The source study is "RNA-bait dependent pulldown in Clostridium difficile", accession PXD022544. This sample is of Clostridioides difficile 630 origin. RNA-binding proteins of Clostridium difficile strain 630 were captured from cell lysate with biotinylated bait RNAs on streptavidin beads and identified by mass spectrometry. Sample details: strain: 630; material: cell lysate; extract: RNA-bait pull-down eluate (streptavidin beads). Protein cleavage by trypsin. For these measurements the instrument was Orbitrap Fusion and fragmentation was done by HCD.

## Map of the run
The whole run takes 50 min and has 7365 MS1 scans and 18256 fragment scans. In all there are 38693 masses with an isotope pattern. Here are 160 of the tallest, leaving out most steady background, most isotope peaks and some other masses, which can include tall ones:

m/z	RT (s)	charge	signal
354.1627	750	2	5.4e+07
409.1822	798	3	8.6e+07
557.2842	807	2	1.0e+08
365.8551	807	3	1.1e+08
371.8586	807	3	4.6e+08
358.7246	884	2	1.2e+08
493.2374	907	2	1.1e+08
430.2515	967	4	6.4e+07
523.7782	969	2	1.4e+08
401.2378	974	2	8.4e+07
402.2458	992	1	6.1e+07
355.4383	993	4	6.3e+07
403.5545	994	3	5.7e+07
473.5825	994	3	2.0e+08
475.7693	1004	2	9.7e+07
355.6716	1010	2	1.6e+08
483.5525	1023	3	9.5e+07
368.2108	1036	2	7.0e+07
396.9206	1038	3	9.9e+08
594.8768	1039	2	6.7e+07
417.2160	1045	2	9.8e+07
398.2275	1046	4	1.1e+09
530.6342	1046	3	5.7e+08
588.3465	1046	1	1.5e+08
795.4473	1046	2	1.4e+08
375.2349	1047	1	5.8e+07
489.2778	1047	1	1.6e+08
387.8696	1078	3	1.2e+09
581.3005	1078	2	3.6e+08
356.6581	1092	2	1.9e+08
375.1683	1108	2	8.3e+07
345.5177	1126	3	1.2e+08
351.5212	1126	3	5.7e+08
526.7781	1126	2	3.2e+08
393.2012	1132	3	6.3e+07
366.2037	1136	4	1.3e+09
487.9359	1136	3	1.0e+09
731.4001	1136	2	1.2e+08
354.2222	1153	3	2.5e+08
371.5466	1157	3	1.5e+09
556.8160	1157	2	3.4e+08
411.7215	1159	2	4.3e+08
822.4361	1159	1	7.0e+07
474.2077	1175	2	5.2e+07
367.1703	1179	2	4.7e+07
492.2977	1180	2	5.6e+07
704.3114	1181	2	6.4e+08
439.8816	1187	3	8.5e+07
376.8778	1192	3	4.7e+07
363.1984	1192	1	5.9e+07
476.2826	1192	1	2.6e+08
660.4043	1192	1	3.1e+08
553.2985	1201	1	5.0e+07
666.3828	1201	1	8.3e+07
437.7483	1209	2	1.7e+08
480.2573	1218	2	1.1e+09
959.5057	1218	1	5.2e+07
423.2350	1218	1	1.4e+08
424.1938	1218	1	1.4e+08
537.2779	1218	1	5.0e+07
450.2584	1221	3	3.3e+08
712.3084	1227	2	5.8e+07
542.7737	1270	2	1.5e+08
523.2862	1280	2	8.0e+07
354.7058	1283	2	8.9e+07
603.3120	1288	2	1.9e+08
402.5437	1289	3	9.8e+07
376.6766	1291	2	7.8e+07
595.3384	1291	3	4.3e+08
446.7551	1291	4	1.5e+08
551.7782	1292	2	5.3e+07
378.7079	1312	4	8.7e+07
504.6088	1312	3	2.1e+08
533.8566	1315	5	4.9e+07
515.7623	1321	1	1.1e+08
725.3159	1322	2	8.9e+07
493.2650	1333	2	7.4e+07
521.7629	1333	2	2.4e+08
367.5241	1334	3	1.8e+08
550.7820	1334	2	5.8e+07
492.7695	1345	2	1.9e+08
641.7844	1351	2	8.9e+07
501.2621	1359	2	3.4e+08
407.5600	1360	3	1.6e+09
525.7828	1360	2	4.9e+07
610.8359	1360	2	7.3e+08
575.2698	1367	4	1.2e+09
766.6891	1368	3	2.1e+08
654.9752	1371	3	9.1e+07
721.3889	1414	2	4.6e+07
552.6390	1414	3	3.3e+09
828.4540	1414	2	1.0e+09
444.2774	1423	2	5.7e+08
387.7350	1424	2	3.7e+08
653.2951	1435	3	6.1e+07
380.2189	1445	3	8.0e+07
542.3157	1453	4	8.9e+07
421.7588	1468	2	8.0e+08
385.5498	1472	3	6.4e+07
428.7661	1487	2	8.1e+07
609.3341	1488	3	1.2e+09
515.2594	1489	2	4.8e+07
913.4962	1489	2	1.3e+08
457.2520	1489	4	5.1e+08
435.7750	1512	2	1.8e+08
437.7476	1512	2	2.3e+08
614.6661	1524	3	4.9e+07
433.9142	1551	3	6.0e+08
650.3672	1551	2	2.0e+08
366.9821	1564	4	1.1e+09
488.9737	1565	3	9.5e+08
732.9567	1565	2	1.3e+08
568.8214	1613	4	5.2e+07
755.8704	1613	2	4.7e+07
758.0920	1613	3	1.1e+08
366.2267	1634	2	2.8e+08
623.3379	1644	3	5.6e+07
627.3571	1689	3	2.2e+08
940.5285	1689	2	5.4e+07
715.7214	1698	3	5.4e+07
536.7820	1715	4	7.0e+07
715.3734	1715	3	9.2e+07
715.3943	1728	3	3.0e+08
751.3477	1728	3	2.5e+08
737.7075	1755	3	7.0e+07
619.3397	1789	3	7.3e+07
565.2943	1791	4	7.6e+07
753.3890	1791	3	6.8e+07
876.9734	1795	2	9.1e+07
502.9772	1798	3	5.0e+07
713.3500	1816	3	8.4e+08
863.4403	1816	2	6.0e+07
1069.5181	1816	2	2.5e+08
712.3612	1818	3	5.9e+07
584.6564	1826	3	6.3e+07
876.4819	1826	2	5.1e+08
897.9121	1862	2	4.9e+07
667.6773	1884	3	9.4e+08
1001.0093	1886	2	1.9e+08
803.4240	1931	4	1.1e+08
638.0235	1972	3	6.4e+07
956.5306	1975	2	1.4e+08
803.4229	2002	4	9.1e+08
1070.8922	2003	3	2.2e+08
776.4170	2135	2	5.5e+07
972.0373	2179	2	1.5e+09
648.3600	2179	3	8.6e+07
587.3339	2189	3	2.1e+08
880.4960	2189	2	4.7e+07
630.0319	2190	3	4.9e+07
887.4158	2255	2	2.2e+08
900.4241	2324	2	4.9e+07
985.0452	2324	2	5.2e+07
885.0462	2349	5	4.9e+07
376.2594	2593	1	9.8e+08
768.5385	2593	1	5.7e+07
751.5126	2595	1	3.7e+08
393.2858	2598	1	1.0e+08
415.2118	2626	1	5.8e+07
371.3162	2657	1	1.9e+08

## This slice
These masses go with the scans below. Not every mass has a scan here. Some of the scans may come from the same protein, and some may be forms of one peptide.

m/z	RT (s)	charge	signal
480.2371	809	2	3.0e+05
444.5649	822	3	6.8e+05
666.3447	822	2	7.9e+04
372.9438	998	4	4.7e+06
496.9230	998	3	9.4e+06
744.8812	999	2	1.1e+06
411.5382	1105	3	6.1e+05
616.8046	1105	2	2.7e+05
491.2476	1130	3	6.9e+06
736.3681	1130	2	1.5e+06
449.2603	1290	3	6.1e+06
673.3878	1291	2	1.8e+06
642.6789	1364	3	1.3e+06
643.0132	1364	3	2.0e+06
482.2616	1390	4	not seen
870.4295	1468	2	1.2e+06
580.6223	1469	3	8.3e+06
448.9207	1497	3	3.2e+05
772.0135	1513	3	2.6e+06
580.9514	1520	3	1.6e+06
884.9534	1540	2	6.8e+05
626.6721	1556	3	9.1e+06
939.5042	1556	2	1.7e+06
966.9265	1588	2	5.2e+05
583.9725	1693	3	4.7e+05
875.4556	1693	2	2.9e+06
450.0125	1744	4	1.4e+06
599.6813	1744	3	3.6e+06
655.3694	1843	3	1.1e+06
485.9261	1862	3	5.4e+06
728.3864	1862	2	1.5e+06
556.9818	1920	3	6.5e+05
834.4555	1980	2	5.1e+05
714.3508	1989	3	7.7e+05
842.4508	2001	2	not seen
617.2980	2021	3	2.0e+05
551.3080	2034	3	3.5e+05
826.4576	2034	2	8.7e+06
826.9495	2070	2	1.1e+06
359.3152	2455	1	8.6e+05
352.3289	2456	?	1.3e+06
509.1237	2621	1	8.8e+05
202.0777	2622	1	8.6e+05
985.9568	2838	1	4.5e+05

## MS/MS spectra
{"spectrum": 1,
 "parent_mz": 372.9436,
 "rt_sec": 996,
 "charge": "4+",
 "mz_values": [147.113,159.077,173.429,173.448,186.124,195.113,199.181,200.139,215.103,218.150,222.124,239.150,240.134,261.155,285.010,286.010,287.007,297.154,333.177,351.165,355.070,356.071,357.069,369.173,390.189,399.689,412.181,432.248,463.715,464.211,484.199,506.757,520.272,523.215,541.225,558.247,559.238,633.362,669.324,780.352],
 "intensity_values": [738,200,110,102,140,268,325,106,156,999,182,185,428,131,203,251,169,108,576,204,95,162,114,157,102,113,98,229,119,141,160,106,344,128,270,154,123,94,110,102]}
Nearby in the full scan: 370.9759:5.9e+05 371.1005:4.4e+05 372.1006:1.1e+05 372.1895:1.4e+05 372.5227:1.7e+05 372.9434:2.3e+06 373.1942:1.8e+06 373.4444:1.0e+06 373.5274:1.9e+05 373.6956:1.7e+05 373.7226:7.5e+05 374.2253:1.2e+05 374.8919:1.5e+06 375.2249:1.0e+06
Matched peaks: {"147.11": "y1", "186.12": "internal-GK", "200.14": "y2-H2O", "215.10": "internal-VD", "218.15": "y2", "239.15": "b2-H2O", "240.13": "b2-NH3", "333.18": "y3", "369.17": "b3-NH3", "399.69": "b7-NH3^2", "432.25": "y4", "463.72": "b8-H2O^2", "464.21": "b8-NH3^2", "484.20": "b4-NH3", "541.23": "b5-NH3", "558.25": "b5", "669.32": "b6-NH3"}
Suggested sequence: QKEDGKEEIVDAK
How sure: 90%

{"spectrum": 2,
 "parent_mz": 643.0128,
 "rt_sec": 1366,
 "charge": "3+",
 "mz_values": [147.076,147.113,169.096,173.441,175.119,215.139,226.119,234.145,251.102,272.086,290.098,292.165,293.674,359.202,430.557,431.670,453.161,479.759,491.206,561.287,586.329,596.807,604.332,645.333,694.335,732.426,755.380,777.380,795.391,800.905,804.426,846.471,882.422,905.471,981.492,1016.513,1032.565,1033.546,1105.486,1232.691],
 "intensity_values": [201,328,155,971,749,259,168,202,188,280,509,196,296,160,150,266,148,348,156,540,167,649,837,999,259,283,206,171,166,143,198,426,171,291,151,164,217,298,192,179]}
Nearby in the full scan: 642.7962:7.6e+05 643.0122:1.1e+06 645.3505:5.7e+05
Matched peaks: {"147.08": "a2", "147.11": "y1", "272.09": "b3-H2O", "290.10": "b3", "453.16": "b4", "586.33": "y6-H2O", "604.33": "y6", "694.34": "b6", "732.43": "y7", "777.38": "b7-H2O", "795.39": "b7", "846.47": "y8", "981.49": "b9", "1032.57": "y10", "1232.69": "y12"}
Suggested sequence: SSDYKITVSVNKGEGTLK at M+1
How sure: 99%

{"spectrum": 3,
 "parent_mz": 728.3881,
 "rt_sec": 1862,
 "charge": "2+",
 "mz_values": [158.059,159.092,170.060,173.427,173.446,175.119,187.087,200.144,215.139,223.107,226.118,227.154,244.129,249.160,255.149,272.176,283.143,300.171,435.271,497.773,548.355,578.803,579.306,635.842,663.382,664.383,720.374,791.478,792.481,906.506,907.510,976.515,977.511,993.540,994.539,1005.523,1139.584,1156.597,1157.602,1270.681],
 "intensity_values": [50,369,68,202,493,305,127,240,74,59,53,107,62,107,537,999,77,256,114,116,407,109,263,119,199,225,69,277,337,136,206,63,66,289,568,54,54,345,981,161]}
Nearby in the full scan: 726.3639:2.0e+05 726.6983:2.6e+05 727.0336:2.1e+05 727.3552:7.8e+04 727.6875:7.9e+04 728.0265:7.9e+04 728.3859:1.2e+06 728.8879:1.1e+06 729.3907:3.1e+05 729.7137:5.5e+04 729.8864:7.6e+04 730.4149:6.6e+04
Matched peaks: {"159.09": "imm(W)", "175.12": "y1", "244.13": "internal-DK", "272.18": "a2", "300.17": "b2", "435.27": "y3", "548.36": "y4", "578.80": "y9^2", "663.38": "y5", "791.48": "y6", "906.51": "y7", "976.52": "y8-NH3", "977.51": "y8-NH3+i", "993.54": "y8", "1156.60": "y9"}
Suggested sequence: WLYSDKDIFIR
How sure: 99%

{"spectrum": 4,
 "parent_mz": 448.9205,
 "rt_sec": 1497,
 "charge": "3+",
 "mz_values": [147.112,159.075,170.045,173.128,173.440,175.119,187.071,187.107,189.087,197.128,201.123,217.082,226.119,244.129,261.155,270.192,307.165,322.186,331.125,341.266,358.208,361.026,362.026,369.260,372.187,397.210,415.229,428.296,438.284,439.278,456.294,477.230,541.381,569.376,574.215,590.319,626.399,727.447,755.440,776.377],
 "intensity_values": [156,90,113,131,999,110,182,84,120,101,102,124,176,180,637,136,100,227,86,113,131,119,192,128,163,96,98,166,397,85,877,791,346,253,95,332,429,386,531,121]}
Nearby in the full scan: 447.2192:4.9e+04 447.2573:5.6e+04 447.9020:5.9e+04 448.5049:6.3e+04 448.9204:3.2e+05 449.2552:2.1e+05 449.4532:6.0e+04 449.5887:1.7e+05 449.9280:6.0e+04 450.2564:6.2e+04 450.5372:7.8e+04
Matched peaks: {"147.11": "y1", "159.08": "internal-GE-CO", "173.13": "internal-SL-CO", "187.07": "internal-GE", "187.11": "internal-VS", "189.09": "internal-SE-CO", "201.12": "internal-SL", "217.08": "internal-SE", "244.13": "y2-NH3", "261.16": "y2", "270.19": "b2", "331.13": "internal-SEN", "341.27": "a3", "369.26": "b3", "372.19": "y3-H2O", "428.30": "a4", "438.28": "b4-H2O", "456.29": "b4", "477.23": "y4", "541.38": "a5", "569.38": "b5", "590.32": "y5", "626.40": "b6", "727.45": "a7", "755.44": "b7", "776.38": "y7"}
Suggested sequence: RLVSLGEISENK
How sure: 99%

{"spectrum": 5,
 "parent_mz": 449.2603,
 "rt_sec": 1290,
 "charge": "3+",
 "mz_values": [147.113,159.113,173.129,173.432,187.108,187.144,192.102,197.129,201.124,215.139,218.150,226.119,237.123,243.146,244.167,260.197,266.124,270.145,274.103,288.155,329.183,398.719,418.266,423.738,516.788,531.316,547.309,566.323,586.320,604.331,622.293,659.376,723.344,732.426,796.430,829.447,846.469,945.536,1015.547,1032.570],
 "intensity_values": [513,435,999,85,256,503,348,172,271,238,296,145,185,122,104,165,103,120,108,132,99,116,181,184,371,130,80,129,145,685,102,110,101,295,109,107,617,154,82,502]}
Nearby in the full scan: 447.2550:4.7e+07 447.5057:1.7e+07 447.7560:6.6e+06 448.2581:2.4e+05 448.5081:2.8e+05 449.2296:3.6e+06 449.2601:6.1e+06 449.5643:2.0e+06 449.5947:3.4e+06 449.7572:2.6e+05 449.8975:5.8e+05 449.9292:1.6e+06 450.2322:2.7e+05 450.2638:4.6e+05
Matched peaks: {"147.11": "y1", "159.11": "internal-VS-CO", "187.11": "internal-VS", "187.14": "a2", "197.13": "b2-H2O", "201.12": "y4-NH3^2", "215.14": "b2", "243.15": "internal-NK", "260.20": "y2", "270.15": "internal-TVS-H2O", "288.16": "internal-TVS", "418.27": "y4", "423.74": "y8^2", "516.79": "y10^2", "547.31": "y5", "566.32": "y11^2", "586.32": "y6-H2O", "604.33": "y6", "732.43": "y7", "829.45": "y8-NH3", "846.47": "y8", "945.54": "y9", "1015.55": "y10-NH3", "1032.57": "y10"}
Suggested sequence: ITVSVNKGEGTLK
How sure: 99%

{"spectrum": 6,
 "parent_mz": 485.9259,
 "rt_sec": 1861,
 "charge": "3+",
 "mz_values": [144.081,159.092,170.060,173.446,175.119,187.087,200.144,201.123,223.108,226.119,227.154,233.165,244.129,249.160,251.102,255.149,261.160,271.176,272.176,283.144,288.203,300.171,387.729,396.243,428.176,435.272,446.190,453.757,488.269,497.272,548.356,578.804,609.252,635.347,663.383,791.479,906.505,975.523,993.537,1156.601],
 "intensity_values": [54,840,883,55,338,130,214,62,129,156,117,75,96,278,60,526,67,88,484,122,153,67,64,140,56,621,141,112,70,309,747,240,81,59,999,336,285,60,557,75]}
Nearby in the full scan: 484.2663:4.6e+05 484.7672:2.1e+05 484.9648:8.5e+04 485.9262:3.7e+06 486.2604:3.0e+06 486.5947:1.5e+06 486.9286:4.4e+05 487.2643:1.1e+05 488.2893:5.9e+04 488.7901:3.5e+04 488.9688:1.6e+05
The same neutral mass as scan 3, in a different charge state and at about the same time. Recurring here: that scan's y3, y4, y5, y6, y7, y8, y9 and y9^2.
Matched peaks: {"159.09": "imm(W)", "175.12": "y1", "223.11": "internal-YS-CO", "233.17": "internal-IF-CO", "244.13": "internal-DK", "251.10": "internal-YS", "261.16": "internal-IF", "271.18": "y2-NH3", "272.18": "a2", "288.20": "y2", "300.17": "b2", "387.73": "y6-NH3^2", "396.24": "y6^2", "435.27": "y3", "446.19": "internal-SDKD", "453.76": "y7^2", "488.27": "y8-H2O^2", "497.27": "y8^2", "548.36": "y4", "578.80": "y9^2", "635.35": "y10^2", "663.38": "y5", "791.48": "y6", "906.51": "y7", "975.52": "y8-H2O", "993.54": "y8", "1156.60": "y9"}
Suggested sequence: WLYSDKDIFIR
How sure: 99%

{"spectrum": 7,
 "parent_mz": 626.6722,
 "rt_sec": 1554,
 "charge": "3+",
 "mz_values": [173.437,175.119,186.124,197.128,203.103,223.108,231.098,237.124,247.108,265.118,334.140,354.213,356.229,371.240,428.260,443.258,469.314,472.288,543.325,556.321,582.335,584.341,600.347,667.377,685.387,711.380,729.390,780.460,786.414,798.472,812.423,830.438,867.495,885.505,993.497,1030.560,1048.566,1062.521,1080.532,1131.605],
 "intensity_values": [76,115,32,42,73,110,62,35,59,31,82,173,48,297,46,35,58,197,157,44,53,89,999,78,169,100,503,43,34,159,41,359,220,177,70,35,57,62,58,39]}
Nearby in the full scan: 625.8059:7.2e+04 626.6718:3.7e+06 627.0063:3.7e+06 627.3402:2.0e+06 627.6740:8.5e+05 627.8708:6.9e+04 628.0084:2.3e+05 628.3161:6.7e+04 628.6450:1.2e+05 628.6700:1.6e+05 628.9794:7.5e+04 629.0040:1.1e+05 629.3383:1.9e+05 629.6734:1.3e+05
Matched peaks: {"175.12": "y1", "186.12": "y3^2", "197.13": "internal-PV", "203.10": "internal-TE-CO", "231.10": "internal-TE", "237.12": "internal-YT-CO", "247.11": "internal-YT-H2O", "265.12": "internal-YT", "354.21": "y3-NH3", "356.23": "b3", "371.24": "y3", "443.26": "b8^2", "469.31": "b4", "472.29": "y4", "543.33": "y5", "582.34": "y6-H2O", "584.34": "b5", "600.35": "y6", "667.38": "b6-H2O", "685.39": "b6", "711.38": "y7-H2O", "729.39": "y7", "780.46": "b7-H2O", "798.47": "b7", "812.42": "y8-H2O", "830.44": "y8", "867.50": "b8-H2O", "885.51": "b8", "993.50": "y9", "1030.56": "b9-H2O", "1048.57": "b9", "1062.52": "y10-H2O", "1080.53": "y10", "1131.61": "b10-H2O"}
Suggested sequence: KVQIDTLSYTEGATPVR
How sure: 99%

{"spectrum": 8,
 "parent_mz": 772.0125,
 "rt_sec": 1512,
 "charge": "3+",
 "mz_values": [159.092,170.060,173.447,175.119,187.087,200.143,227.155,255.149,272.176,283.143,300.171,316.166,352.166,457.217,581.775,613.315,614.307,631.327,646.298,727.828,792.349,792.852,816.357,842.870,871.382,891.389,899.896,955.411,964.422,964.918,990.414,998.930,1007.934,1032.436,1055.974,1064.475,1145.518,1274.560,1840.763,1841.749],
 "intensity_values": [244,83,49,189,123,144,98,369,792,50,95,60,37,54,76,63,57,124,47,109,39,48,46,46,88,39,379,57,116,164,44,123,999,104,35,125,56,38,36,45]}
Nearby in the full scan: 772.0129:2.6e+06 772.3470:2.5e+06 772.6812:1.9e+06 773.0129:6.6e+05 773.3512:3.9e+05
Matched peaks: {"159.09": "imm(W)", "175.12": "y1", "272.18": "a2", "300.17": "b2", "316.17": "y5^2", "457.22": "internal-DARN", "581.78": "y10^2", "613.32": "y5-H2O", "614.31": "y5-NH3", "631.33": "y5", "646.30": "y11^2", "727.83": "y12^2", "792.35": "y13^2", "792.85": "y13^2+i", "816.36": "y7-NH3", "842.87": "y14^2", "871.38": "y15^2", "891.39": "y16-NH3^2", "899.90": "y16^2", "955.41": "y17-H2O^2", "964.42": "y17^2", "964.92": "y17^2+i", "998.93": "y18-H2O^2", "1007.93": "y18^2", "1032.44": "y9-NH3", "1064.48": "y19^2", "1145.52": "y10-NH3", "1274.56": "y11-NH3"}
Suggested sequence: WISEGGTEYEISESDARNDR
How sure: 99%

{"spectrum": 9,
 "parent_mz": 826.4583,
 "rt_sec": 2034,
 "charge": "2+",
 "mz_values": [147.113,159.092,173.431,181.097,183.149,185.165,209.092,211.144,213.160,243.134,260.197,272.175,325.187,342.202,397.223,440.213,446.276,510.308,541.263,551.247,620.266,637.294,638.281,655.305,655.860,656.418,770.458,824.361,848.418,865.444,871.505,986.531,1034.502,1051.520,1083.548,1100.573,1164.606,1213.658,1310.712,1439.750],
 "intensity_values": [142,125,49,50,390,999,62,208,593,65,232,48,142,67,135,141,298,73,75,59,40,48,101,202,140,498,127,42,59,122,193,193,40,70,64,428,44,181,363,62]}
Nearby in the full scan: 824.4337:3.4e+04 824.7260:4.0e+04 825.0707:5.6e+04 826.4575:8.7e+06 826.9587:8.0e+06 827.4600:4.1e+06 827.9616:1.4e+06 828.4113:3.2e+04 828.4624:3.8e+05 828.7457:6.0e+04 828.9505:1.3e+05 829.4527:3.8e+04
Matched peaks: {"147.11": "y1", "159.09": "imm(W)", "183.15": "internal-PL-CO", "185.17": "a2", "211.14": "internal-PL", "213.16": "b2", "243.13": "internal-IE", "260.20": "y2", "325.19": "internal-PLN", "342.20": "b3", "397.22": "internal-PLW", "440.21": "internal-PLND", "446.28": "y3", "510.31": "internal-PLWL", "541.26": "internal-PLNDT", "655.31": "internal-PLNDTN", "655.86": "y11^2", "656.42": "y5", "770.46": "y6", "871.51": "y7", "986.53": "y8", "1083.55": "y9-NH3", "1100.57": "y9", "1213.66": "y10", "1310.71": "y11", "1439.75": "y12"}
Suggested sequence: VIEPLNDTNPLWLK
How sure: 99%

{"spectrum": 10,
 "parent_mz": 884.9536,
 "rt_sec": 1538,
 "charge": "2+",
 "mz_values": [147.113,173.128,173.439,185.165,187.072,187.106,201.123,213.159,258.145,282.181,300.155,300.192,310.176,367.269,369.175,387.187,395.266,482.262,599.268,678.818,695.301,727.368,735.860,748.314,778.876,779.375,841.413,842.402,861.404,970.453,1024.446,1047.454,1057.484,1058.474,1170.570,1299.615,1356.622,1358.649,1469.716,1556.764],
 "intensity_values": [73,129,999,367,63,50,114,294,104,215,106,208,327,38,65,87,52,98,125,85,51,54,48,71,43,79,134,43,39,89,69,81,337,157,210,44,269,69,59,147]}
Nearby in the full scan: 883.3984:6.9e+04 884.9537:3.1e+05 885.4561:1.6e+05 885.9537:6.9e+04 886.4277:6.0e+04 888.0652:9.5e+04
Matched peaks: {"147.11": "y1", "173.13": "internal-SL-CO", "185.17": "a2", "187.07": "internal-GE", "187.11": "internal-VS", "201.12": "internal-SL", "213.16": "b2", "258.15": "internal-SLG", "282.18": "b3-H2O", "300.16": "internal-LGE", "300.19": "b3", "310.18": "y2", "387.19": "internal-SLGE", "395.27": "b4-H2O", "599.27": "y5", "678.82": "y12^2", "727.37": "y6", "778.88": "y14^2", "779.38": "y14^2+i", "841.41": "y7", "970.45": "y8", "1057.48": "y9", "1170.57": "y10", "1299.62": "y11", "1356.62": "y12", "1469.72": "y13", "1556.76": "y14"}
Suggested sequence: LVSLGEISENKSSDYK
How sure: 99%

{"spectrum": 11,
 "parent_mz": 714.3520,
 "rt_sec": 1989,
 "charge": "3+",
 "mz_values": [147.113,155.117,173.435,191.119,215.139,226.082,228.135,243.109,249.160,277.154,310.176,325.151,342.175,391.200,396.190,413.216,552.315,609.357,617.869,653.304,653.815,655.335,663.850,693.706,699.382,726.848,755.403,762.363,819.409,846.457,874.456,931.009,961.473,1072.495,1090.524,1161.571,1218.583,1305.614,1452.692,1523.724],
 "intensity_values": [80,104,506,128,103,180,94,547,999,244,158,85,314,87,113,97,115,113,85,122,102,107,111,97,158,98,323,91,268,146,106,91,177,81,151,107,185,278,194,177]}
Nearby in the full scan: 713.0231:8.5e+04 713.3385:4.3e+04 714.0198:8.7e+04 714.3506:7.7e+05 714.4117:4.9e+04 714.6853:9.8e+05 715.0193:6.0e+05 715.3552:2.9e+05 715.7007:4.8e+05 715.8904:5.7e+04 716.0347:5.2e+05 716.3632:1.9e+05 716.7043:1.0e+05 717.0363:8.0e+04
Matched peaks: {"147.11": "y1", "228.14": "internal-IN", "243.11": "internal-NQ", "249.16": "a2", "277.15": "b2", "310.18": "y2", "342.18": "internal-NQV", "391.20": "b3", "413.22": "internal-NQVA", "552.32": "y4", "653.30": "y11^2", "699.38": "y5", "726.85": "y12^2", "762.36": "y13^2", "819.41": "b7-NH3", "846.46": "y6", "961.47": "y7", "1072.50": "y8-H2O", "1090.52": "y8", "1161.57": "y9", "1218.58": "y10", "1305.61": "y11", "1452.69": "y12", "1523.72": "y13"}
Suggested sequence: YINQVAFSGAEDFFNKYK
How sure: 99%

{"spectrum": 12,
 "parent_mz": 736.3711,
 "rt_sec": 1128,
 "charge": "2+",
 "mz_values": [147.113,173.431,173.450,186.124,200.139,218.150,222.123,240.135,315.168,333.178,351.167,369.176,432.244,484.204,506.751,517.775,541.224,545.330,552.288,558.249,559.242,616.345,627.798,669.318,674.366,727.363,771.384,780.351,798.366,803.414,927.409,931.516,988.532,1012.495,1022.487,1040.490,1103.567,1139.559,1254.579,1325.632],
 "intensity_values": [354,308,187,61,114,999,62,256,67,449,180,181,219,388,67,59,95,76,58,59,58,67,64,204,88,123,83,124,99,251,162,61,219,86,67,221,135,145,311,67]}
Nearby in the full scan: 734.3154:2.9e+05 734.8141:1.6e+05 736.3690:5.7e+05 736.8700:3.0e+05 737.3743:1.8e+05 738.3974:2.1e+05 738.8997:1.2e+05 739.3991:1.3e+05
Against scan 1, this peptide measures about 17.02 Da lighter. Recurring here: scan 1's y1, y2, y3 and y4. Shifted by that mass: scan 1's b5 to 541.22.
Matched peaks: {"147.11": "y1", "186.12": "internal-GK", "200.14": "y2-H2O", "218.15": "y2", "222.12": "b2-H2O", "240.14": "b2", "315.17": "y3-H2O", "333.18": "y3", "351.17": "b3-H2O", "369.18": "b3", "432.24": "y4", "484.20": "b4", "541.22": "b5", "545.33": "y5", "552.29": "y10^2", "627.80": "b11^2", "669.32": "b6", "674.37": "y6", "727.36": "precursor-H2O^2", "780.35": "b7-H2O", "798.37": "b7", "803.41": "y7", "927.41": "b8", "931.52": "y8", "988.53": "y9", "1012.50": "a9", "1022.49": "b9-H2O", "1040.49": "b9", "1103.57": "y10", "1139.56": "b10", "1254.58": "b11", "1325.63": "b12"}
Suggested sequence: (pyro)-QKEDGKEEIVDAK
How sure: 99%

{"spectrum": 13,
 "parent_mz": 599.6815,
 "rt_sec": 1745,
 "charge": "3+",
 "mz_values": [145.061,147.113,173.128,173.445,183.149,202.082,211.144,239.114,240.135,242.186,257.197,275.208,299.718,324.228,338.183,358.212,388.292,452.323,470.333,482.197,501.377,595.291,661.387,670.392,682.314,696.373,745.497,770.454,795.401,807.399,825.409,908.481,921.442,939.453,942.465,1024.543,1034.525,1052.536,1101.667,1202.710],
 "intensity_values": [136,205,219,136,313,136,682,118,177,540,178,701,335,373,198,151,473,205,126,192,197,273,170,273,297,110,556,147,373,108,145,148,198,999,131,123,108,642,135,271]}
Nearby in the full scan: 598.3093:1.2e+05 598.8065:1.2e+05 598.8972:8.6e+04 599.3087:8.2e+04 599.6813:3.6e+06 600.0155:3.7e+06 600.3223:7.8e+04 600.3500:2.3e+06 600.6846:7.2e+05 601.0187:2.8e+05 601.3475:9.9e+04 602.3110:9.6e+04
Matched peaks: {"145.06": "b2", "147.11": "y1", "183.15": "internal-PI-CO", "211.14": "internal-PI", "239.11": "internal-HT", "240.14": "b3-H2O", "242.19": "internal-IK", "257.20": "y2-H2O", "275.21": "y2", "299.72": "y5^2", "324.23": "internal-PII", "338.18": "internal-SIH", "358.21": "internal-IFP", "388.29": "y3", "452.32": "internal-PIIK", "482.20": "internal-HTEN", "501.38": "y4", "661.39": "y11-H2O^2", "670.39": "y11^2", "696.37": "b7", "745.50": "y6", "770.45": "y13^2", "807.40": "b8-H2O", "825.41": "b8", "921.44": "b9-H2O", "939.45": "b9", "1024.54": "a10", "1034.53": "b10-H2O", "1052.54": "b10", "1101.67": "y9", "1202.71": "y10"}
Suggested sequence: GSISIHTENIFPIIKK
How sure: 99%

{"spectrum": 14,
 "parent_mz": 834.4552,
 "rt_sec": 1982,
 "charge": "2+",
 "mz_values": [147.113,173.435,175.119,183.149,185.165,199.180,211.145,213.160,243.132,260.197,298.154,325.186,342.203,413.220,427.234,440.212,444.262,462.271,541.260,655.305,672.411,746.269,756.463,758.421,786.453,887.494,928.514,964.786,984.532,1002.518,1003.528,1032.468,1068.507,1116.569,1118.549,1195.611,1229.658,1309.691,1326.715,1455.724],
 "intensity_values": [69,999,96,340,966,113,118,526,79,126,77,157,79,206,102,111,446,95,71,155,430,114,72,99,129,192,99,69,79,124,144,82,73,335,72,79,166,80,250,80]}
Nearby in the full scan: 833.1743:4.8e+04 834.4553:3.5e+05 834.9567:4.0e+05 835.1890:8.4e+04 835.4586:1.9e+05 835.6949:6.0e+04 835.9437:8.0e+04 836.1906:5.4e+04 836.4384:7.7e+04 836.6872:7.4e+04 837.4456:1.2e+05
Against scan 9, the neutral mass is about 15.99 Da heavier. Recurring here: scan 9's b2, b3, y1 and y2. Shifted by that mass: scan 9's y3 to 462.27, y5 to 672.41, y6 to 786.45, y7 to 887.49, y8 to 1002.52.
Matched peaks: {"147.11": "y1", "183.15": "internal-PL-CO", "185.17": "a2", "211.15": "internal-PL", "213.16": "b2", "243.13": "internal-IE", "260.20": "y2", "325.19": "internal-PLN", "342.20": "b3", "413.22": "internal-PLW(ox)", "440.21": "internal-PLND", "444.26": "y7^2", "462.27": "y3", "541.26": "internal-PLNDT", "655.31": "internal-PLNDTN", "672.41": "y5", "786.45": "y6", "887.49": "y7", "984.53": "y8-H2O", "1002.52": "y8", "1003.53": "y8+i", "1116.57": "y9", "1229.66": "y10", "1309.69": "y11-NH3", "1326.72": "y11", "1455.72": "y12"}
Suggested sequence: VIEPLNDTNPLW(ox)LK
How sure: 75%

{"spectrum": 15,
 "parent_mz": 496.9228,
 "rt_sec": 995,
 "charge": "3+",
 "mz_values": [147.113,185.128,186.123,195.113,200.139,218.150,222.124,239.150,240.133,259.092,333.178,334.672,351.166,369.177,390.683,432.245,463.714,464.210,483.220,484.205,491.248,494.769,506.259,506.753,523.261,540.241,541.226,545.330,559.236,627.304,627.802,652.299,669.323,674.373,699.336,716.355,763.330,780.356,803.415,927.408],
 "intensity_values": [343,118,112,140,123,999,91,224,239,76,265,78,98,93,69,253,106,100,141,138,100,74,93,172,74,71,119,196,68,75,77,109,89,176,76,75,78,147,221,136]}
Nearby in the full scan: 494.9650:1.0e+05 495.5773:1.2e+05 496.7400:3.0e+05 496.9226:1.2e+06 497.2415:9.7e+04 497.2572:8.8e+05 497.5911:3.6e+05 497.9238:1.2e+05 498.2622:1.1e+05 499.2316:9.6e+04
Same neutral mass as scan 1, at another charge and at about the same time. Recurring here: that scan's y1, y2, y3 and y4.
Matched peaks: {"147.11": "y1", "186.12": "internal-GK", "200.14": "y2-H2O", "218.15": "y2", "239.15": "b2-H2O", "240.13": "b2-NH3", "259.09": "internal-EE", "333.18": "y3", "334.67": "b6-H2O^2", "369.18": "b3-NH3", "432.25": "y4", "463.71": "b8-H2O^2", "464.21": "b8-NH3^2", "483.22": "b4-H2O", "484.21": "b4-NH3", "491.25": "precursor-NH3^3", "494.77": "y9^2", "540.24": "b5-H2O", "541.23": "b5-NH3", "545.33": "y5", "627.30": "b11-H2O^2", "627.80": "b11-NH3^2", "669.32": "b6-NH3", "674.37": "y6", "803.42": "y7", "927.41": "b8-NH3"}
Suggested sequence: QKEDGKEEIVDAK
How sure: 99%

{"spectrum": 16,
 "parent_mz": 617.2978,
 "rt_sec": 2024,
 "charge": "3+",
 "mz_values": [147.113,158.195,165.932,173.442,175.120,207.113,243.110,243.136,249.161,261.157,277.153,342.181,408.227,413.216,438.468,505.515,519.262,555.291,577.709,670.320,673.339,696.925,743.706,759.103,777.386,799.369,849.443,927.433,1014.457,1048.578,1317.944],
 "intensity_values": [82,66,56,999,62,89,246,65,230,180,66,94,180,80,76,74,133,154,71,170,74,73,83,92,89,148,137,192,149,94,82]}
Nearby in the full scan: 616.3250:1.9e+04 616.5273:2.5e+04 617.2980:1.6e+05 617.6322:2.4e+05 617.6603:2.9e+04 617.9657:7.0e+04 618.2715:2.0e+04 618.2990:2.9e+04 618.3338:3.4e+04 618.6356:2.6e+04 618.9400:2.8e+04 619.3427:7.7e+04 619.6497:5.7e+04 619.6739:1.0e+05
Compared with scan 11, the neutral mass is about 291.16 Da lighter. Recurring here: that scan's b2 and y1. Shifted by that mass: scan 11's y4 to 261.16 (y2 here), y5 to 408.23 (y3 here), y6 to 555.29 (y4 here), y7 to 670.32 (y5 here), y8 to 799.37 (y6 here).
Matched peaks: {"147.11": "y1", "249.16": "a2", "261.16": "y2", "277.15": "b2", "342.18": "internal-NQV", "408.23": "y3", "413.22": "internal-NQVA", "519.26": "b4", "555.29": "y4", "670.32": "y5", "799.37": "y6", "927.43": "y8", "1014.46": "y9"}
Suggested sequence: YINQVAFSGAEDFFNK
How sure: 99%

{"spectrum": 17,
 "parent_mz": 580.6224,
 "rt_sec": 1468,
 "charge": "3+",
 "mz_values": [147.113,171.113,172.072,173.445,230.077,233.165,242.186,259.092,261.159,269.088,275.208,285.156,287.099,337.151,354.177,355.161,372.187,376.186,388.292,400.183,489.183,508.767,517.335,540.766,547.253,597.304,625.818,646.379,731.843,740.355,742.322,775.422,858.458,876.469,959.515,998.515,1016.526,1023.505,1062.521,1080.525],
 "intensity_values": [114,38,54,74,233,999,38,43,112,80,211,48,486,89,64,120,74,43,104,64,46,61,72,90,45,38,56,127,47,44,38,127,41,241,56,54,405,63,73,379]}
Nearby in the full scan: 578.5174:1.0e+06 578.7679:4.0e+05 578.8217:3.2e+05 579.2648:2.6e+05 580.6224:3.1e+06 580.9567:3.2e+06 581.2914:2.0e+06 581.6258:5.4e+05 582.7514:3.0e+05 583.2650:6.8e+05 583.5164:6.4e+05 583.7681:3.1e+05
Matched peaks: {"147.11": "y1", "171.11": "internal-GI", "172.07": "internal-NG", "230.08": "internal-DN", "233.17": "a2", "242.19": "internal-IK", "259.09": "internal-EE", "261.16": "b2", "275.21": "y2", "285.16": "internal-NGI", "287.10": "internal-DNG", "376.19": "b3", "388.29": "y3", "400.18": "internal-IDNG", "489.18": "internal-TEEE", "508.77": "y9-CH4SO^2", "517.34": "y4", "540.77": "y9^2", "547.25": "b5", "597.30": "y10^2", "625.82": "y11^2", "646.38": "y5", "731.84": "y13-NH3^2", "740.36": "y13^2", "775.42": "y6", "858.46": "y7-H2O", "876.47": "y7", "1016.53": "y9-CH4SO", "1023.51": "y8", "1062.52": "y9-H2O", "1080.53": "y9"}
Suggested sequence: FIDNGIGM(ox)TEEEIKK
How sure: 99%

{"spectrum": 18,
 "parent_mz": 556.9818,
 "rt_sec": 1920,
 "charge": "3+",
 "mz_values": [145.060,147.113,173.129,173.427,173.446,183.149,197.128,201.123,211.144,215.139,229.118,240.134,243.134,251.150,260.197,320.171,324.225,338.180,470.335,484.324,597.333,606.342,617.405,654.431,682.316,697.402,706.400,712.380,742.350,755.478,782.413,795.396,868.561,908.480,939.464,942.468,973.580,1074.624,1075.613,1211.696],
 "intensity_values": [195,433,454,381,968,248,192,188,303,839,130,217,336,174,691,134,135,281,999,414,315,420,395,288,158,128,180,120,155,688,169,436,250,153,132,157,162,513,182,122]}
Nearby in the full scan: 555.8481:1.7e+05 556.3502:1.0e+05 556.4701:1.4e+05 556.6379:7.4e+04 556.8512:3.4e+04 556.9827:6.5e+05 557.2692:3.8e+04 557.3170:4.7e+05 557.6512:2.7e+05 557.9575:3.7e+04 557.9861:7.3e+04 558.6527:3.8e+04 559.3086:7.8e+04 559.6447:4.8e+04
Against scan 13, this peptide measures about 128.10 Da lighter. The peaks in common include that scan's b2, b9 and y1. Moved by the same mass, divided by the ion's charge: that scan's y3 to 260.20 (y2 here), y6 to 617.41 (y5 here), y9 to 973.58 (y8 here), y10 to 1074.62 (y9 here), y11^2 to 606.34 (y10^2 here).
Matched peaks: {"145.06": "b2", "147.11": "y1", "240.13": "b3-H2O", "260.20": "y2", "320.17": "internal-SIH-H2O", "338.18": "internal-SIH", "470.34": "y4", "597.33": "y10-H2O^2", "606.34": "y10^2", "617.41": "y5", "697.40": "y12-H2O^2", "706.40": "y12^2", "939.46": "b9", "973.58": "y8", "1074.62": "y9", "1211.70": "y10"}
Suggested sequence: GSISIHTENIFPIIK
How sure: 99%

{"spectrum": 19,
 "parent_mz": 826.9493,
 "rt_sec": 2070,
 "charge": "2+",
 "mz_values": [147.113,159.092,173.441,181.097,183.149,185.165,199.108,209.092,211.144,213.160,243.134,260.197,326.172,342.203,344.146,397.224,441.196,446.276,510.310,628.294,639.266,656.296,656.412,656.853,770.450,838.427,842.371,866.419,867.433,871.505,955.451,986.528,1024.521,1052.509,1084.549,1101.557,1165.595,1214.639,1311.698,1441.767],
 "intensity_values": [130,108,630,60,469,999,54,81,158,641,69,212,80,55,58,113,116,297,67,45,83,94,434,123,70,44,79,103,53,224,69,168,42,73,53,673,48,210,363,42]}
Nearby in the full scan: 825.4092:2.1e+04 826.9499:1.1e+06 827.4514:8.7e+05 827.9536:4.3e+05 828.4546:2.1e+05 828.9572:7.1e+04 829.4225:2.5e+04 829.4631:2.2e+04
Compared with scan 9, the neutral mass is about 0.98 Da heavier. Recurring here: that scan's b3, y1, y2, y3, y5, y6, y7 and y8. Moved by the same mass: scan 9's y9 to 1101.56, y10 to 1214.64, y11 to 1311.70.
Matched peaks: {"147.11": "y1", "159.09": "imm(W)", "183.15": "internal-PL-CO", "185.17": "a2", "211.14": "internal-PL", "213.16": "b2", "243.13": "internal-IE", "260.20": "y2", "326.17": "internal-PLN(deam)", "342.20": "b3", "344.15": "internal-LN(deam)D", "397.22": "internal-PLW", "441.20": "internal-PLN(deam)D", "446.28": "y3", "510.31": "internal-PLWL", "656.41": "y5", "770.45": "y6", "866.42": "b8-NH3", "871.51": "y7", "986.53": "y8", "1101.56": "y9", "1214.64": "y10", "1311.70": "y11"}
Suggested sequence: VIEPLN(deam)DTNPLWLK
How sure: 99%

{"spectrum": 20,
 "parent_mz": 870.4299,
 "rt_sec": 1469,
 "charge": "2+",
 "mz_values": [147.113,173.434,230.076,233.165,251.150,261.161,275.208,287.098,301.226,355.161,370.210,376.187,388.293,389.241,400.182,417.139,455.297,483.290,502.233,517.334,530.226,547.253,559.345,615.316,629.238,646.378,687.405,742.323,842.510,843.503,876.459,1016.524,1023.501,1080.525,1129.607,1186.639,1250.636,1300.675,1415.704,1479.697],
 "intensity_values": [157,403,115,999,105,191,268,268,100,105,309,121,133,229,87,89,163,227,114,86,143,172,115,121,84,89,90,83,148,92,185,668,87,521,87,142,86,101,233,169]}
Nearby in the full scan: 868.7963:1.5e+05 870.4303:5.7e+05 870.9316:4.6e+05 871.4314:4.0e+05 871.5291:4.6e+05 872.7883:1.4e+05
Same neutral mass as scan 17, at another charge and at about the same time. Shared peaks include scan 17's y1, y2, y3, y4, y5, y7, y8 and y9.
Matched peaks: {"147.11": "y1", "230.08": "internal-DN", "233.17": "a2", "261.16": "b2", "275.21": "y2", "287.10": "internal-DNG", "376.19": "b3", "388.29": "y3", "400.18": "internal-IDNG", "517.33": "y4", "530.23": "b5-NH3", "547.25": "b5", "646.38": "y5", "876.46": "y7", "1016.52": "y9-CH4SO", "1023.50": "y8", "1080.53": "y9", "1129.61": "y10-CH4SO", "1186.64": "y11-CH4SO", "1250.64": "y11", "1300.68": "y12-CH4SO", "1415.70": "y13-CH4SO", "1479.70": "y13"}
Suggested sequence: FIDNGIGM(ox)TEEEIKK
How sure: 99%

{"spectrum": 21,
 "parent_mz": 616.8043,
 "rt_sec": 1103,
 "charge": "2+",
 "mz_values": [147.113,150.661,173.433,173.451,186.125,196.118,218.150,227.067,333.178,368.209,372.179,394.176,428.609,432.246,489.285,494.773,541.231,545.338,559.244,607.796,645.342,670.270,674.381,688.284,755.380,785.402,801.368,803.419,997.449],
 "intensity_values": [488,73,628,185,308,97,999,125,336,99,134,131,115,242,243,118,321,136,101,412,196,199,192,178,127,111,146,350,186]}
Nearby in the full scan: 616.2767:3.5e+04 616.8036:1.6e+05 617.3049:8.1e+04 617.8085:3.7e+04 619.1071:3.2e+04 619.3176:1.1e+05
Against scan 1, this peptide measures about 256.15 Da lighter. Shared peaks include that scan's y1, y2, y3 and y4.
Matched peaks: {"147.11": "y1", "186.13": "internal-GK", "218.15": "y2", "227.07": "b2-H2O", "333.18": "y3", "372.18": "internal-EEI", "432.25": "y4", "494.77": "y9^2", "541.23": "b5-H2O", "545.34": "y5", "559.24": "b5", "607.80": "precursor-H2O^2", "670.27": "b6-H2O", "674.38": "y6", "688.28": "b6", "785.40": "y7-H2O", "801.37": "b7", "803.42": "y7", "997.45": "b9-H2O"}
Suggested sequence: EDGKEEIVDAK
How sure: 99%

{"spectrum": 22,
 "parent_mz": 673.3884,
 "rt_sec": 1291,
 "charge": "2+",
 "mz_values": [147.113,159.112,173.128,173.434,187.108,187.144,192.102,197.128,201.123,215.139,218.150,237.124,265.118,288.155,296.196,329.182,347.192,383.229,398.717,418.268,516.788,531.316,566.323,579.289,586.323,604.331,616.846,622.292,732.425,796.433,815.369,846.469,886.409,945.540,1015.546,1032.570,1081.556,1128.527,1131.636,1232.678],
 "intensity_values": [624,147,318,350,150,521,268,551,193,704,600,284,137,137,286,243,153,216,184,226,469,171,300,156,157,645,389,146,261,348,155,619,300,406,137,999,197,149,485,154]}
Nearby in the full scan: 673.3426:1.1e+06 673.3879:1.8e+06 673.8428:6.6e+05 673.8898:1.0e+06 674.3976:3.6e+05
The same neutral mass as scan 5, in a different charge state and at about the same time. Recurring here: scan 5's y4, y6, y7, y8, y9, y10, y10^2 and y11^2.
Matched peaks: {"147.11": "y1", "159.11": "internal-VS-CO", "173.13": "internal-TV-CO", "187.11": "internal-VS", "187.14": "a2", "197.13": "b2-H2O", "201.12": "internal-TV", "215.14": "b2", "288.16": "internal-TVS", "296.20": "b3-H2O", "383.23": "b4-H2O", "418.27": "y4", "516.79": "y10^2", "566.32": "y11^2", "586.32": "y6-H2O", "604.33": "y6", "616.85": "y12^2", "732.43": "y7", "846.47": "y8", "945.54": "y9", "1015.55": "y10-NH3", "1032.57": "y10", "1131.64": "y11", "1232.68": "y12"}
Suggested sequence: ITVSVNKGEGTLK
How sure: 99%
Likely co-fragmented peptide: YTDGLHQAIEAK (2+, m/z 673.34): y2 218.15, b2 265.12, y3 347.19, y5 531.32, y7 796.43, b7 815.37, b8 886.41, b10 1128.53

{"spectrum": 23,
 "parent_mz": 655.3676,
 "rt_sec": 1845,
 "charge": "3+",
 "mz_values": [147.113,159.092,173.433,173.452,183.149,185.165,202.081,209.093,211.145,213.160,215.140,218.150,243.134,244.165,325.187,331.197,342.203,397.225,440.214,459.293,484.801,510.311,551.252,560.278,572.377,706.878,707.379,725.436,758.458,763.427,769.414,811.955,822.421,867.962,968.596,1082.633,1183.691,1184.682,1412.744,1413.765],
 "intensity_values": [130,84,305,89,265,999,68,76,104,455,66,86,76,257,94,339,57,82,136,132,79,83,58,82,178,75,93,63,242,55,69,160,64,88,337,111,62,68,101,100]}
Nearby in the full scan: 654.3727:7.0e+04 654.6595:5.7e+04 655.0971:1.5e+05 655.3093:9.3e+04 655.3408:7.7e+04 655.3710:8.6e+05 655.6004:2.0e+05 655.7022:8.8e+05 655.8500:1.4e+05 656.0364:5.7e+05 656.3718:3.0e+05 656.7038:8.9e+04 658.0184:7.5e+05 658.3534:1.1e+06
Compared with scan 9, this peptide measures about 312.18 Da heavier. Shared peaks include scan 9's b2, b3 and y1. Shifted by that mass: scan 9's y2 to 572.38 (y5 here), y3 to 758.46 (y6 here), y5 to 968.60 (y8 here), y6 to 1082.63 (y9 here), y7 to 1183.69 (y10 here).
Matched peaks: {"147.11": "y1", "159.09": "imm(W)", "183.15": "internal-PL-CO", "185.17": "a2", "211.15": "internal-PL", "213.16": "b2", "215.14": "internal-IE-CO", "243.13": "internal-IE", "244.17": "y2", "325.19": "internal-PLN", "331.20": "y3", "342.20": "b3", "397.23": "internal-PLW", "440.21": "internal-PLND", "459.29": "y4", "484.80": "y8^2", "510.31": "internal-PLWL", "572.38": "y5", "706.88": "y12^2", "707.38": "y12^2+i", "725.44": "internal-PLWLKS", "758.46": "y6", "763.43": "y13^2", "811.96": "y14^2", "867.96": "y15-NH3^2", "968.60": "y8", "1082.63": "y9", "1183.69": "y10", "1412.74": "y12"}
Suggested sequence: VIEPLNDTNPLWLKSPK
How sure: 99%

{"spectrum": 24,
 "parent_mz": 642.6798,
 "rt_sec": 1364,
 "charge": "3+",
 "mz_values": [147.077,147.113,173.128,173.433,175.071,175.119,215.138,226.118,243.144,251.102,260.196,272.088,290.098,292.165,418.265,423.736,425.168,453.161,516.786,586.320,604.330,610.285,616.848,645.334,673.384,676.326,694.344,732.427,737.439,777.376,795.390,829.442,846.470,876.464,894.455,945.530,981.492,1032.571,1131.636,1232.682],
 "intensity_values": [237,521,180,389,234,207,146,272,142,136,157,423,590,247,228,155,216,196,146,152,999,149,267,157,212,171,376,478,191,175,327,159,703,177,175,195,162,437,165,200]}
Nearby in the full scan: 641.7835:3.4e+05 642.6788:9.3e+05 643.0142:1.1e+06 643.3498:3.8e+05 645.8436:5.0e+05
Relative to scan 22, this peptide measures about 580.26 Da heavier. Shared peaks include that scan's y7, y8, y9, y10, y10^2, y11, y12 and y12^2. Shifted by that mass: that scan's b2 to 795.39 (b7 here).
Matched peaks: {"147.08": "a2", "147.11": "y1", "175.07": "b2", "215.14": "internal-IT", "243.14": "internal-NK", "260.20": "y2", "272.09": "b3-H2O", "290.10": "b3", "292.17": "internal-YK", "418.27": "y4", "423.74": "y8^2", "425.17": "a4", "453.16": "b4", "516.79": "y10^2", "586.32": "y6-H2O", "604.33": "y6", "616.85": "y12^2", "673.38": "y13^2", "676.33": "b6-H2O", "694.34": "b6", "732.43": "y7", "737.44": "y14^2", "777.38": "b7-H2O", "795.39": "b7", "829.44": "y8-NH3", "846.47": "y8", "876.46": "y16^2", "894.46": "b8", "945.53": "y9", "981.49": "b9", "1032.57": "y10", "1131.64": "y11", "1232.68": "y12"}
Suggested sequence: SSDYKITVSVNKGEGTLK
How sure: 99%

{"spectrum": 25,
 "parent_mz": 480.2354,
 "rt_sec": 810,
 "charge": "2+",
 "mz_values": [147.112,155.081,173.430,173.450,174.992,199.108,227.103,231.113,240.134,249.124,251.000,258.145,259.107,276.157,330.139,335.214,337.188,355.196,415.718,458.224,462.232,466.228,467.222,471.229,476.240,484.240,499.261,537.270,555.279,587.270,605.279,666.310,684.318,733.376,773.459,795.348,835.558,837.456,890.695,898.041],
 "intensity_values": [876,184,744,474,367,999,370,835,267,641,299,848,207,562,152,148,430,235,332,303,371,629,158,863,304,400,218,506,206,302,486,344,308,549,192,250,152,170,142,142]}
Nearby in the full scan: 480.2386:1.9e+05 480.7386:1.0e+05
Matched peaks: {"147.11": "y1", "199.11": "a2", "227.10": "b2", "258.15": "y2-H2O", "276.16": "y2", "337.19": "b3-H2O", "355.20": "b3", "458.22": "y4-H2O", "466.23": "b4-H2O", "467.22": "b4-NH3", "471.23": "precursor-H2O^2", "476.24": "y4", "484.24": "b4", "537.27": "b5-H2O", "555.28": "b5", "587.27": "y5-H2O", "605.28": "y5", "666.31": "b6-H2O", "684.32": "b6", "733.38": "y6", "795.35": "b7-H2O"}
Suggested sequence: (+26)-EAKEAEEK
How sure: 85%

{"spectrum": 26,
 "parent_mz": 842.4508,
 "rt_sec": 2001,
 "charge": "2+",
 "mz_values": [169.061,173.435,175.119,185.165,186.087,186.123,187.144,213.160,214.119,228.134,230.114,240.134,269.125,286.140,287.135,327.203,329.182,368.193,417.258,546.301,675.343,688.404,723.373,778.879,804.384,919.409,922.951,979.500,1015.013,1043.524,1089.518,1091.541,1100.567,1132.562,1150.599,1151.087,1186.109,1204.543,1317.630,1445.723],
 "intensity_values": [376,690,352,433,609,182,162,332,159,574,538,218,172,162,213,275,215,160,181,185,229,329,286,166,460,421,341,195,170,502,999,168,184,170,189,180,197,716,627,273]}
Matched peaks: no ion series assigned
Suggested sequence: no confident match

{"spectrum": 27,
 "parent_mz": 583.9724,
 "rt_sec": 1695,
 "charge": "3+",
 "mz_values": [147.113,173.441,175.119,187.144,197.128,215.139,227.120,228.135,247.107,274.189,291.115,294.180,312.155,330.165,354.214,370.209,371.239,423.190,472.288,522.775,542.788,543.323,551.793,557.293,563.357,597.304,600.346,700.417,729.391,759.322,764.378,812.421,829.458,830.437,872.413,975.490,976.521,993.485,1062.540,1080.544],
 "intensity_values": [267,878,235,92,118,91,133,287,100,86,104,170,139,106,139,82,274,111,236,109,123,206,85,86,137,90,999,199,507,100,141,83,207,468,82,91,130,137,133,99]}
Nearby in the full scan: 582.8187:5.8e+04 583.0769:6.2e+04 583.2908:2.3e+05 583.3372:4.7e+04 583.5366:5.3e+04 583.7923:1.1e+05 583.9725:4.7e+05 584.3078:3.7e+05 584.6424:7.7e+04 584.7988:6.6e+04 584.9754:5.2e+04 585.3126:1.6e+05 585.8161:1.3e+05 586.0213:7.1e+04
Against scan 7, this peptide measures about 128.10 Da lighter. The peaks in common include that scan's y3, y4, y5, y6, y7, y8, y9 and y10. Moved by the same mass: that scan's b3 to 228.14 (b2 here), b6 to 557.29 (b5 here).
Matched peaks: {"175.12": "y1", "187.14": "internal-TL-CO", "197.13": "internal-PV", "215.14": "internal-TL", "228.14": "b2", "274.19": "y2", "312.16": "internal-IDT-H2O", "330.17": "internal-IDT", "354.21": "y3-NH3", "371.24": "y3", "472.29": "y4", "543.32": "y5", "557.29": "b5", "597.30": "y11^2", "600.35": "y6", "729.39": "y7", "812.42": "y8-H2O", "830.44": "y8", "975.49": "y9-H2O", "993.49": "y9", "1080.54": "y10"}
Suggested sequence: VQIDTLSYTEGATPVR
How sure: 99%

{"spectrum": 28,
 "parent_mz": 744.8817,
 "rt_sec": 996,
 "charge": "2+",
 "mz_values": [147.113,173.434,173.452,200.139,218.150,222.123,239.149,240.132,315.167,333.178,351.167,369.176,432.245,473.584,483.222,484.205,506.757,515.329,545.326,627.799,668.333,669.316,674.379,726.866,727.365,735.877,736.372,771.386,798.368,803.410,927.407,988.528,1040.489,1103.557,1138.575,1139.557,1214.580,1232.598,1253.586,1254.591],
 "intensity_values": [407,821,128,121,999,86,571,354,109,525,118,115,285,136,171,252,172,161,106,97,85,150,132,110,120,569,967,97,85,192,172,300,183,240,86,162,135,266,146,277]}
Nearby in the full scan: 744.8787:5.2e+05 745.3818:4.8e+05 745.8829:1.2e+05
Same neutral mass as scan 15, in a different charge state and at about the same time. Shared peaks include scan 15's y1, y2, y3, y4, y5, y6 and y7.
Matched peaks: {"147.11": "y1", "200.14": "y2-H2O", "218.15": "y2", "239.15": "b2-H2O", "240.13": "b2-NH3", "315.17": "y3-H2O", "333.18": "y3", "369.18": "b3-NH3", "432.25": "y4", "483.22": "b4-H2O", "484.21": "b4-NH3", "545.33": "y5", "627.80": "b11-NH3^2", "668.33": "b6-H2O", "669.32": "b6-NH3", "674.38": "y6", "735.88": "precursor-H2O^2", "736.37": "precursor-NH3^2", "798.37": "b7-NH3", "803.41": "y7", "927.41": "b8-NH3", "988.53": "y9", "1040.49": "b9-NH3", "1103.56": "y10", "1138.58": "b10-H2O", "1139.56": "b10-NH3", "1214.58": "y11-H2O", "1232.60": "y11", "1253.59": "b11-H2O", "1254.59": "b11-NH3"}
Suggested sequence: QKEDGKEEIVDAK
How sure: 99%

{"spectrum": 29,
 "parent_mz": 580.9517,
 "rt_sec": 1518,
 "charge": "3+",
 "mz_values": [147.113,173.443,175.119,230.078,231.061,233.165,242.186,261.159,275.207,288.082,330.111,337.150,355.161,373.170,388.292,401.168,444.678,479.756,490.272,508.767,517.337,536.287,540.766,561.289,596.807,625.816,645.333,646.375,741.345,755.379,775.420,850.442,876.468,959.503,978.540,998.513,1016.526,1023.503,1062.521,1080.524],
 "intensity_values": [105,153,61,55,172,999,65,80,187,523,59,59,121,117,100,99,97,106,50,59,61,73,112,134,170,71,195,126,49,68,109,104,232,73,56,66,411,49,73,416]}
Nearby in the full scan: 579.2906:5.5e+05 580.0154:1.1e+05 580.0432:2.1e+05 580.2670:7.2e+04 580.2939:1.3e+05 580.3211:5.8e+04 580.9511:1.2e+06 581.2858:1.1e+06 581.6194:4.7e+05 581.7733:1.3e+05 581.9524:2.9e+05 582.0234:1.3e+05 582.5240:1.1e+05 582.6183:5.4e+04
Compared with scan 17, this peptide measures about 0.99 Da heavier. The peaks in common include scan 17's y4, y5, y6, y7, y8, y9, y9^2 and y11^2.
Matched peaks: {"147.11": "y1", "231.06": "internal-DN(deam)", "233.17": "a2", "242.19": "internal-IK", "261.16": "b2", "275.21": "y2", "288.08": "internal-DN(deam)G", "388.29": "y3", "401.17": "internal-IDN(deam)G", "508.77": "y9-CH4SO^2", "517.34": "y4", "540.77": "y9^2", "625.82": "y11^2", "646.38": "y5", "775.42": "y6", "876.47": "y7", "959.50": "y8-CH4SO", "1016.53": "y9-CH4SO", "1023.50": "y8", "1062.52": "y9-H2O", "1080.52": "y9"}
Suggested sequence: FIDN(deam)GIGM(ox)TEEEIKK
How sure: 95%

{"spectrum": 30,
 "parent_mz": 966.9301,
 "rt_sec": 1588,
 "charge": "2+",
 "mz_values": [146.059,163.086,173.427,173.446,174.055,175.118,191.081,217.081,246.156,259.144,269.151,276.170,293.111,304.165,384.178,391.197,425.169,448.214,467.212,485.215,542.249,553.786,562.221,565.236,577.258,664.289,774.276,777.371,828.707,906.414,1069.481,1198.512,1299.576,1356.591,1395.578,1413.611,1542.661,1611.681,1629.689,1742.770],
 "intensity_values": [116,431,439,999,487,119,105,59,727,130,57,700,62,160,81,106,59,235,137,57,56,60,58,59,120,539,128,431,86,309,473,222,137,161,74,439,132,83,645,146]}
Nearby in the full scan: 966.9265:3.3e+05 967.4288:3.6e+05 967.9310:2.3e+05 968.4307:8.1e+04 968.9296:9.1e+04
Matched peaks: {"163.09": "a1", "175.12": "y1", "217.08": "internal-SE", "246.16": "y2", "276.17": "a2", "293.11": "internal-EY", "304.17": "b2", "391.20": "b3", "448.21": "y4", "577.26": "b5", "664.29": "y6", "777.37": "y7", "906.41": "y8", "1069.48": "y9", "1198.51": "y10", "1299.58": "y11", "1356.59": "b12", "1413.61": "y13", "1542.66": "y14", "1611.68": "y15-H2O", "1629.69": "y15", "1742.77": "y16"}
Suggested sequence: W(kyn)ISEGGTEYEISESDAR
How sure: 90%

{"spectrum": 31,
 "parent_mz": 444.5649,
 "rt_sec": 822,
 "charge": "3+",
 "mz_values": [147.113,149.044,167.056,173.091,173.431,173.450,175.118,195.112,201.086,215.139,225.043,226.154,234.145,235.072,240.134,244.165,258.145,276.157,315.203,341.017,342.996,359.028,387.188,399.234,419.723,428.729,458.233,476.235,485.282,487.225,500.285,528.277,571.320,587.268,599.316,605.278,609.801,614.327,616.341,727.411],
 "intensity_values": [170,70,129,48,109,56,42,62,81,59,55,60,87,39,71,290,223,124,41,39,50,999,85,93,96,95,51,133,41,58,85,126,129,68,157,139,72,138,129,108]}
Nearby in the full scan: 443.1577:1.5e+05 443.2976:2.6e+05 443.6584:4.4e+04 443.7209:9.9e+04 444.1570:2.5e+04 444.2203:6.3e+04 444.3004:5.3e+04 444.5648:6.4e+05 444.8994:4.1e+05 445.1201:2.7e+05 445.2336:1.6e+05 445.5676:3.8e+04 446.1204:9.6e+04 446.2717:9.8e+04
Relative to scan 25, the neutral mass is about 372.22 Da heavier. The peaks in common include that scan's y1, y2, y4 and y5. Moved by the same mass: that scan's b2 to 599.32 (b5 here), b3 to 727.41 (b6 here).
Matched peaks: {"147.11": "y1", "215.14": "a2", "258.15": "y2-H2O", "276.16": "y2", "387.19": "y3-H2O", "399.23": "b3", "419.72": "b7-H2O^2", "428.73": "b7^2", "476.24": "y4", "485.28": "internal-REAK", "500.29": "a4", "528.28": "b4", "571.32": "a5", "587.27": "y5-H2O", "599.32": "b5", "605.28": "y5", "609.80": "y10^2", "727.41": "b6"}
Suggested sequence: LEREAKEAEEK
How sure: 99%

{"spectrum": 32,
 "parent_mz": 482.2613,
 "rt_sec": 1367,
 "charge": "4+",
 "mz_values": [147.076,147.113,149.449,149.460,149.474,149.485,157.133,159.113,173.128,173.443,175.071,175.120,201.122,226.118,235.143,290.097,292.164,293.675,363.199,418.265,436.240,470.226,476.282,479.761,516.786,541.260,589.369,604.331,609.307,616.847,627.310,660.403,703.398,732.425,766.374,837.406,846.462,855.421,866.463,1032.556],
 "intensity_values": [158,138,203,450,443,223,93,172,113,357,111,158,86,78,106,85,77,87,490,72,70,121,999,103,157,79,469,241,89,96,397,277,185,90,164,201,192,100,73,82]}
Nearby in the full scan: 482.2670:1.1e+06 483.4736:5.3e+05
The same neutral mass as scan 24, in a different charge state and at about the same time. The peaks in common include that scan's y1, y4, y6, y7, y8, y10, y10^2 and y12^2.
Matched peaks: {"147.08": "a2", "147.11": "y1", "175.07": "b2", "201.12": "y4-NH3^2", "290.10": "b3", "418.27": "y4", "516.79": "y10^2", "604.33": "y6", "616.85": "y12^2", "732.43": "y7", "846.46": "y8", "1032.56": "y10"}
Suggested sequence: SSDYKITVSVNKGEGTLK
How sure: 99%

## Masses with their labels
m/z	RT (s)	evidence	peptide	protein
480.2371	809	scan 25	(+26)-EAKEAEEK	htpG
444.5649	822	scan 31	LEREAKEAEEK	htpG
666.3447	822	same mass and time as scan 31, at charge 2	LEREAKEAEEK	htpG
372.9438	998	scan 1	QKEDGKEEIVDAK	htpG
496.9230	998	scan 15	QKEDGKEEIVDAK	htpG
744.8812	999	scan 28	QKEDGKEEIVDAK	htpG
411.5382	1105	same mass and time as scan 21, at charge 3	EDGKEEIVDAK	htpG
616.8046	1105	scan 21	EDGKEEIVDAK	htpG
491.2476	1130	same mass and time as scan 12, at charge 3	(pyro)-QKEDGKEEIVDAK	htpG
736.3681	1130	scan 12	(pyro)-QKEDGKEEIVDAK	htpG
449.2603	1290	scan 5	ITVSVNKGEGTLK	htpG
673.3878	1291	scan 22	ITVSVNKGEGTLK	htpG
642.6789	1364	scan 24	SSDYKITVSVNKGEGTLK	htpG
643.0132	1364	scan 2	SSDYKITVSVNKGEGTLK at M+1	htpG
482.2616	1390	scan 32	SSDYKITVSVNKGEGTLK	htpG
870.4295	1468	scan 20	FIDNGIGM(ox)TEEEIKK	htpG
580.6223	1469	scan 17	FIDNGIGM(ox)TEEEIKK	htpG
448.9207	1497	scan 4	RLVSLGEISENK	htpG
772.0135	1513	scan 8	WISEGGTEYEISESDARNDR	htpG
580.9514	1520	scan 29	FIDN(deam)GIGM(ox)TEEEIKK	htpG
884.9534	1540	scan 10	LVSLGEISENKSSDYK	htpG
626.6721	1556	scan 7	KVQIDTLSYTEGATPVR	htpG
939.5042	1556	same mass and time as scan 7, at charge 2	KVQIDTLSYTEGATPVR	htpG
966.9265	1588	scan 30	W(kyn)ISEGGTEYEISESDAR	htpG
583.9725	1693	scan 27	VQIDTLSYTEGATPVR	htpG
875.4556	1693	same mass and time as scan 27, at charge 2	VQIDTLSYTEGATPVR	htpG
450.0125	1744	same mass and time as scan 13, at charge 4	GSISIHTENIFPIIKK	htpG
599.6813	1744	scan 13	GSISIHTENIFPIIKK	htpG
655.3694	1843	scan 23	VIEPLNDTNPLWLKSPK	htpG
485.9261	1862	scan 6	WLYSDKDIFIR	htpG
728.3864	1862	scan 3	WLYSDKDIFIR	htpG
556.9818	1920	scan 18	GSISIHTENIFPIIK	htpG
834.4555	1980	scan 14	VIEPLNDTNPLW(ox)LK (uncertain)	htpG, if the peptide is right
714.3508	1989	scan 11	YINQVAFSGAEDFFNKYK	htpG
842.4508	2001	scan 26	unknown	-
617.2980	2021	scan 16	YINQVAFSGAEDFFNK	htpG
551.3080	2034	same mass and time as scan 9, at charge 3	VIEPLNDTNPLWLK	htpG
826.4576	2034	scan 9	VIEPLNDTNPLWLK	htpG
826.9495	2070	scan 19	VIEPLN(deam)DTNPLWLK	htpG
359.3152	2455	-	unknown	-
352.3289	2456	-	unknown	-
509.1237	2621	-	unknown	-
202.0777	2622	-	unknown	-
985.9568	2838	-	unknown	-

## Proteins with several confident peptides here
- Scans 1, 2, 3, 4, 5, 6, 7, 8, 9, 10, 11, 12, 13, 15, 16, 17, 18, 19, 20, 21, 22, 23, 24, 25, 27, 28, 29, 30, 31 and 32: 20 peptides of Heat shock protein 90 (Heat shock protein HtpG)(High temperature protein G) (htpG, Q18D10). These scans cover residues 6-32, 47-109, 135-171, 215-225 and 229-258 of its 645 residues. Scan 14 may belong here too.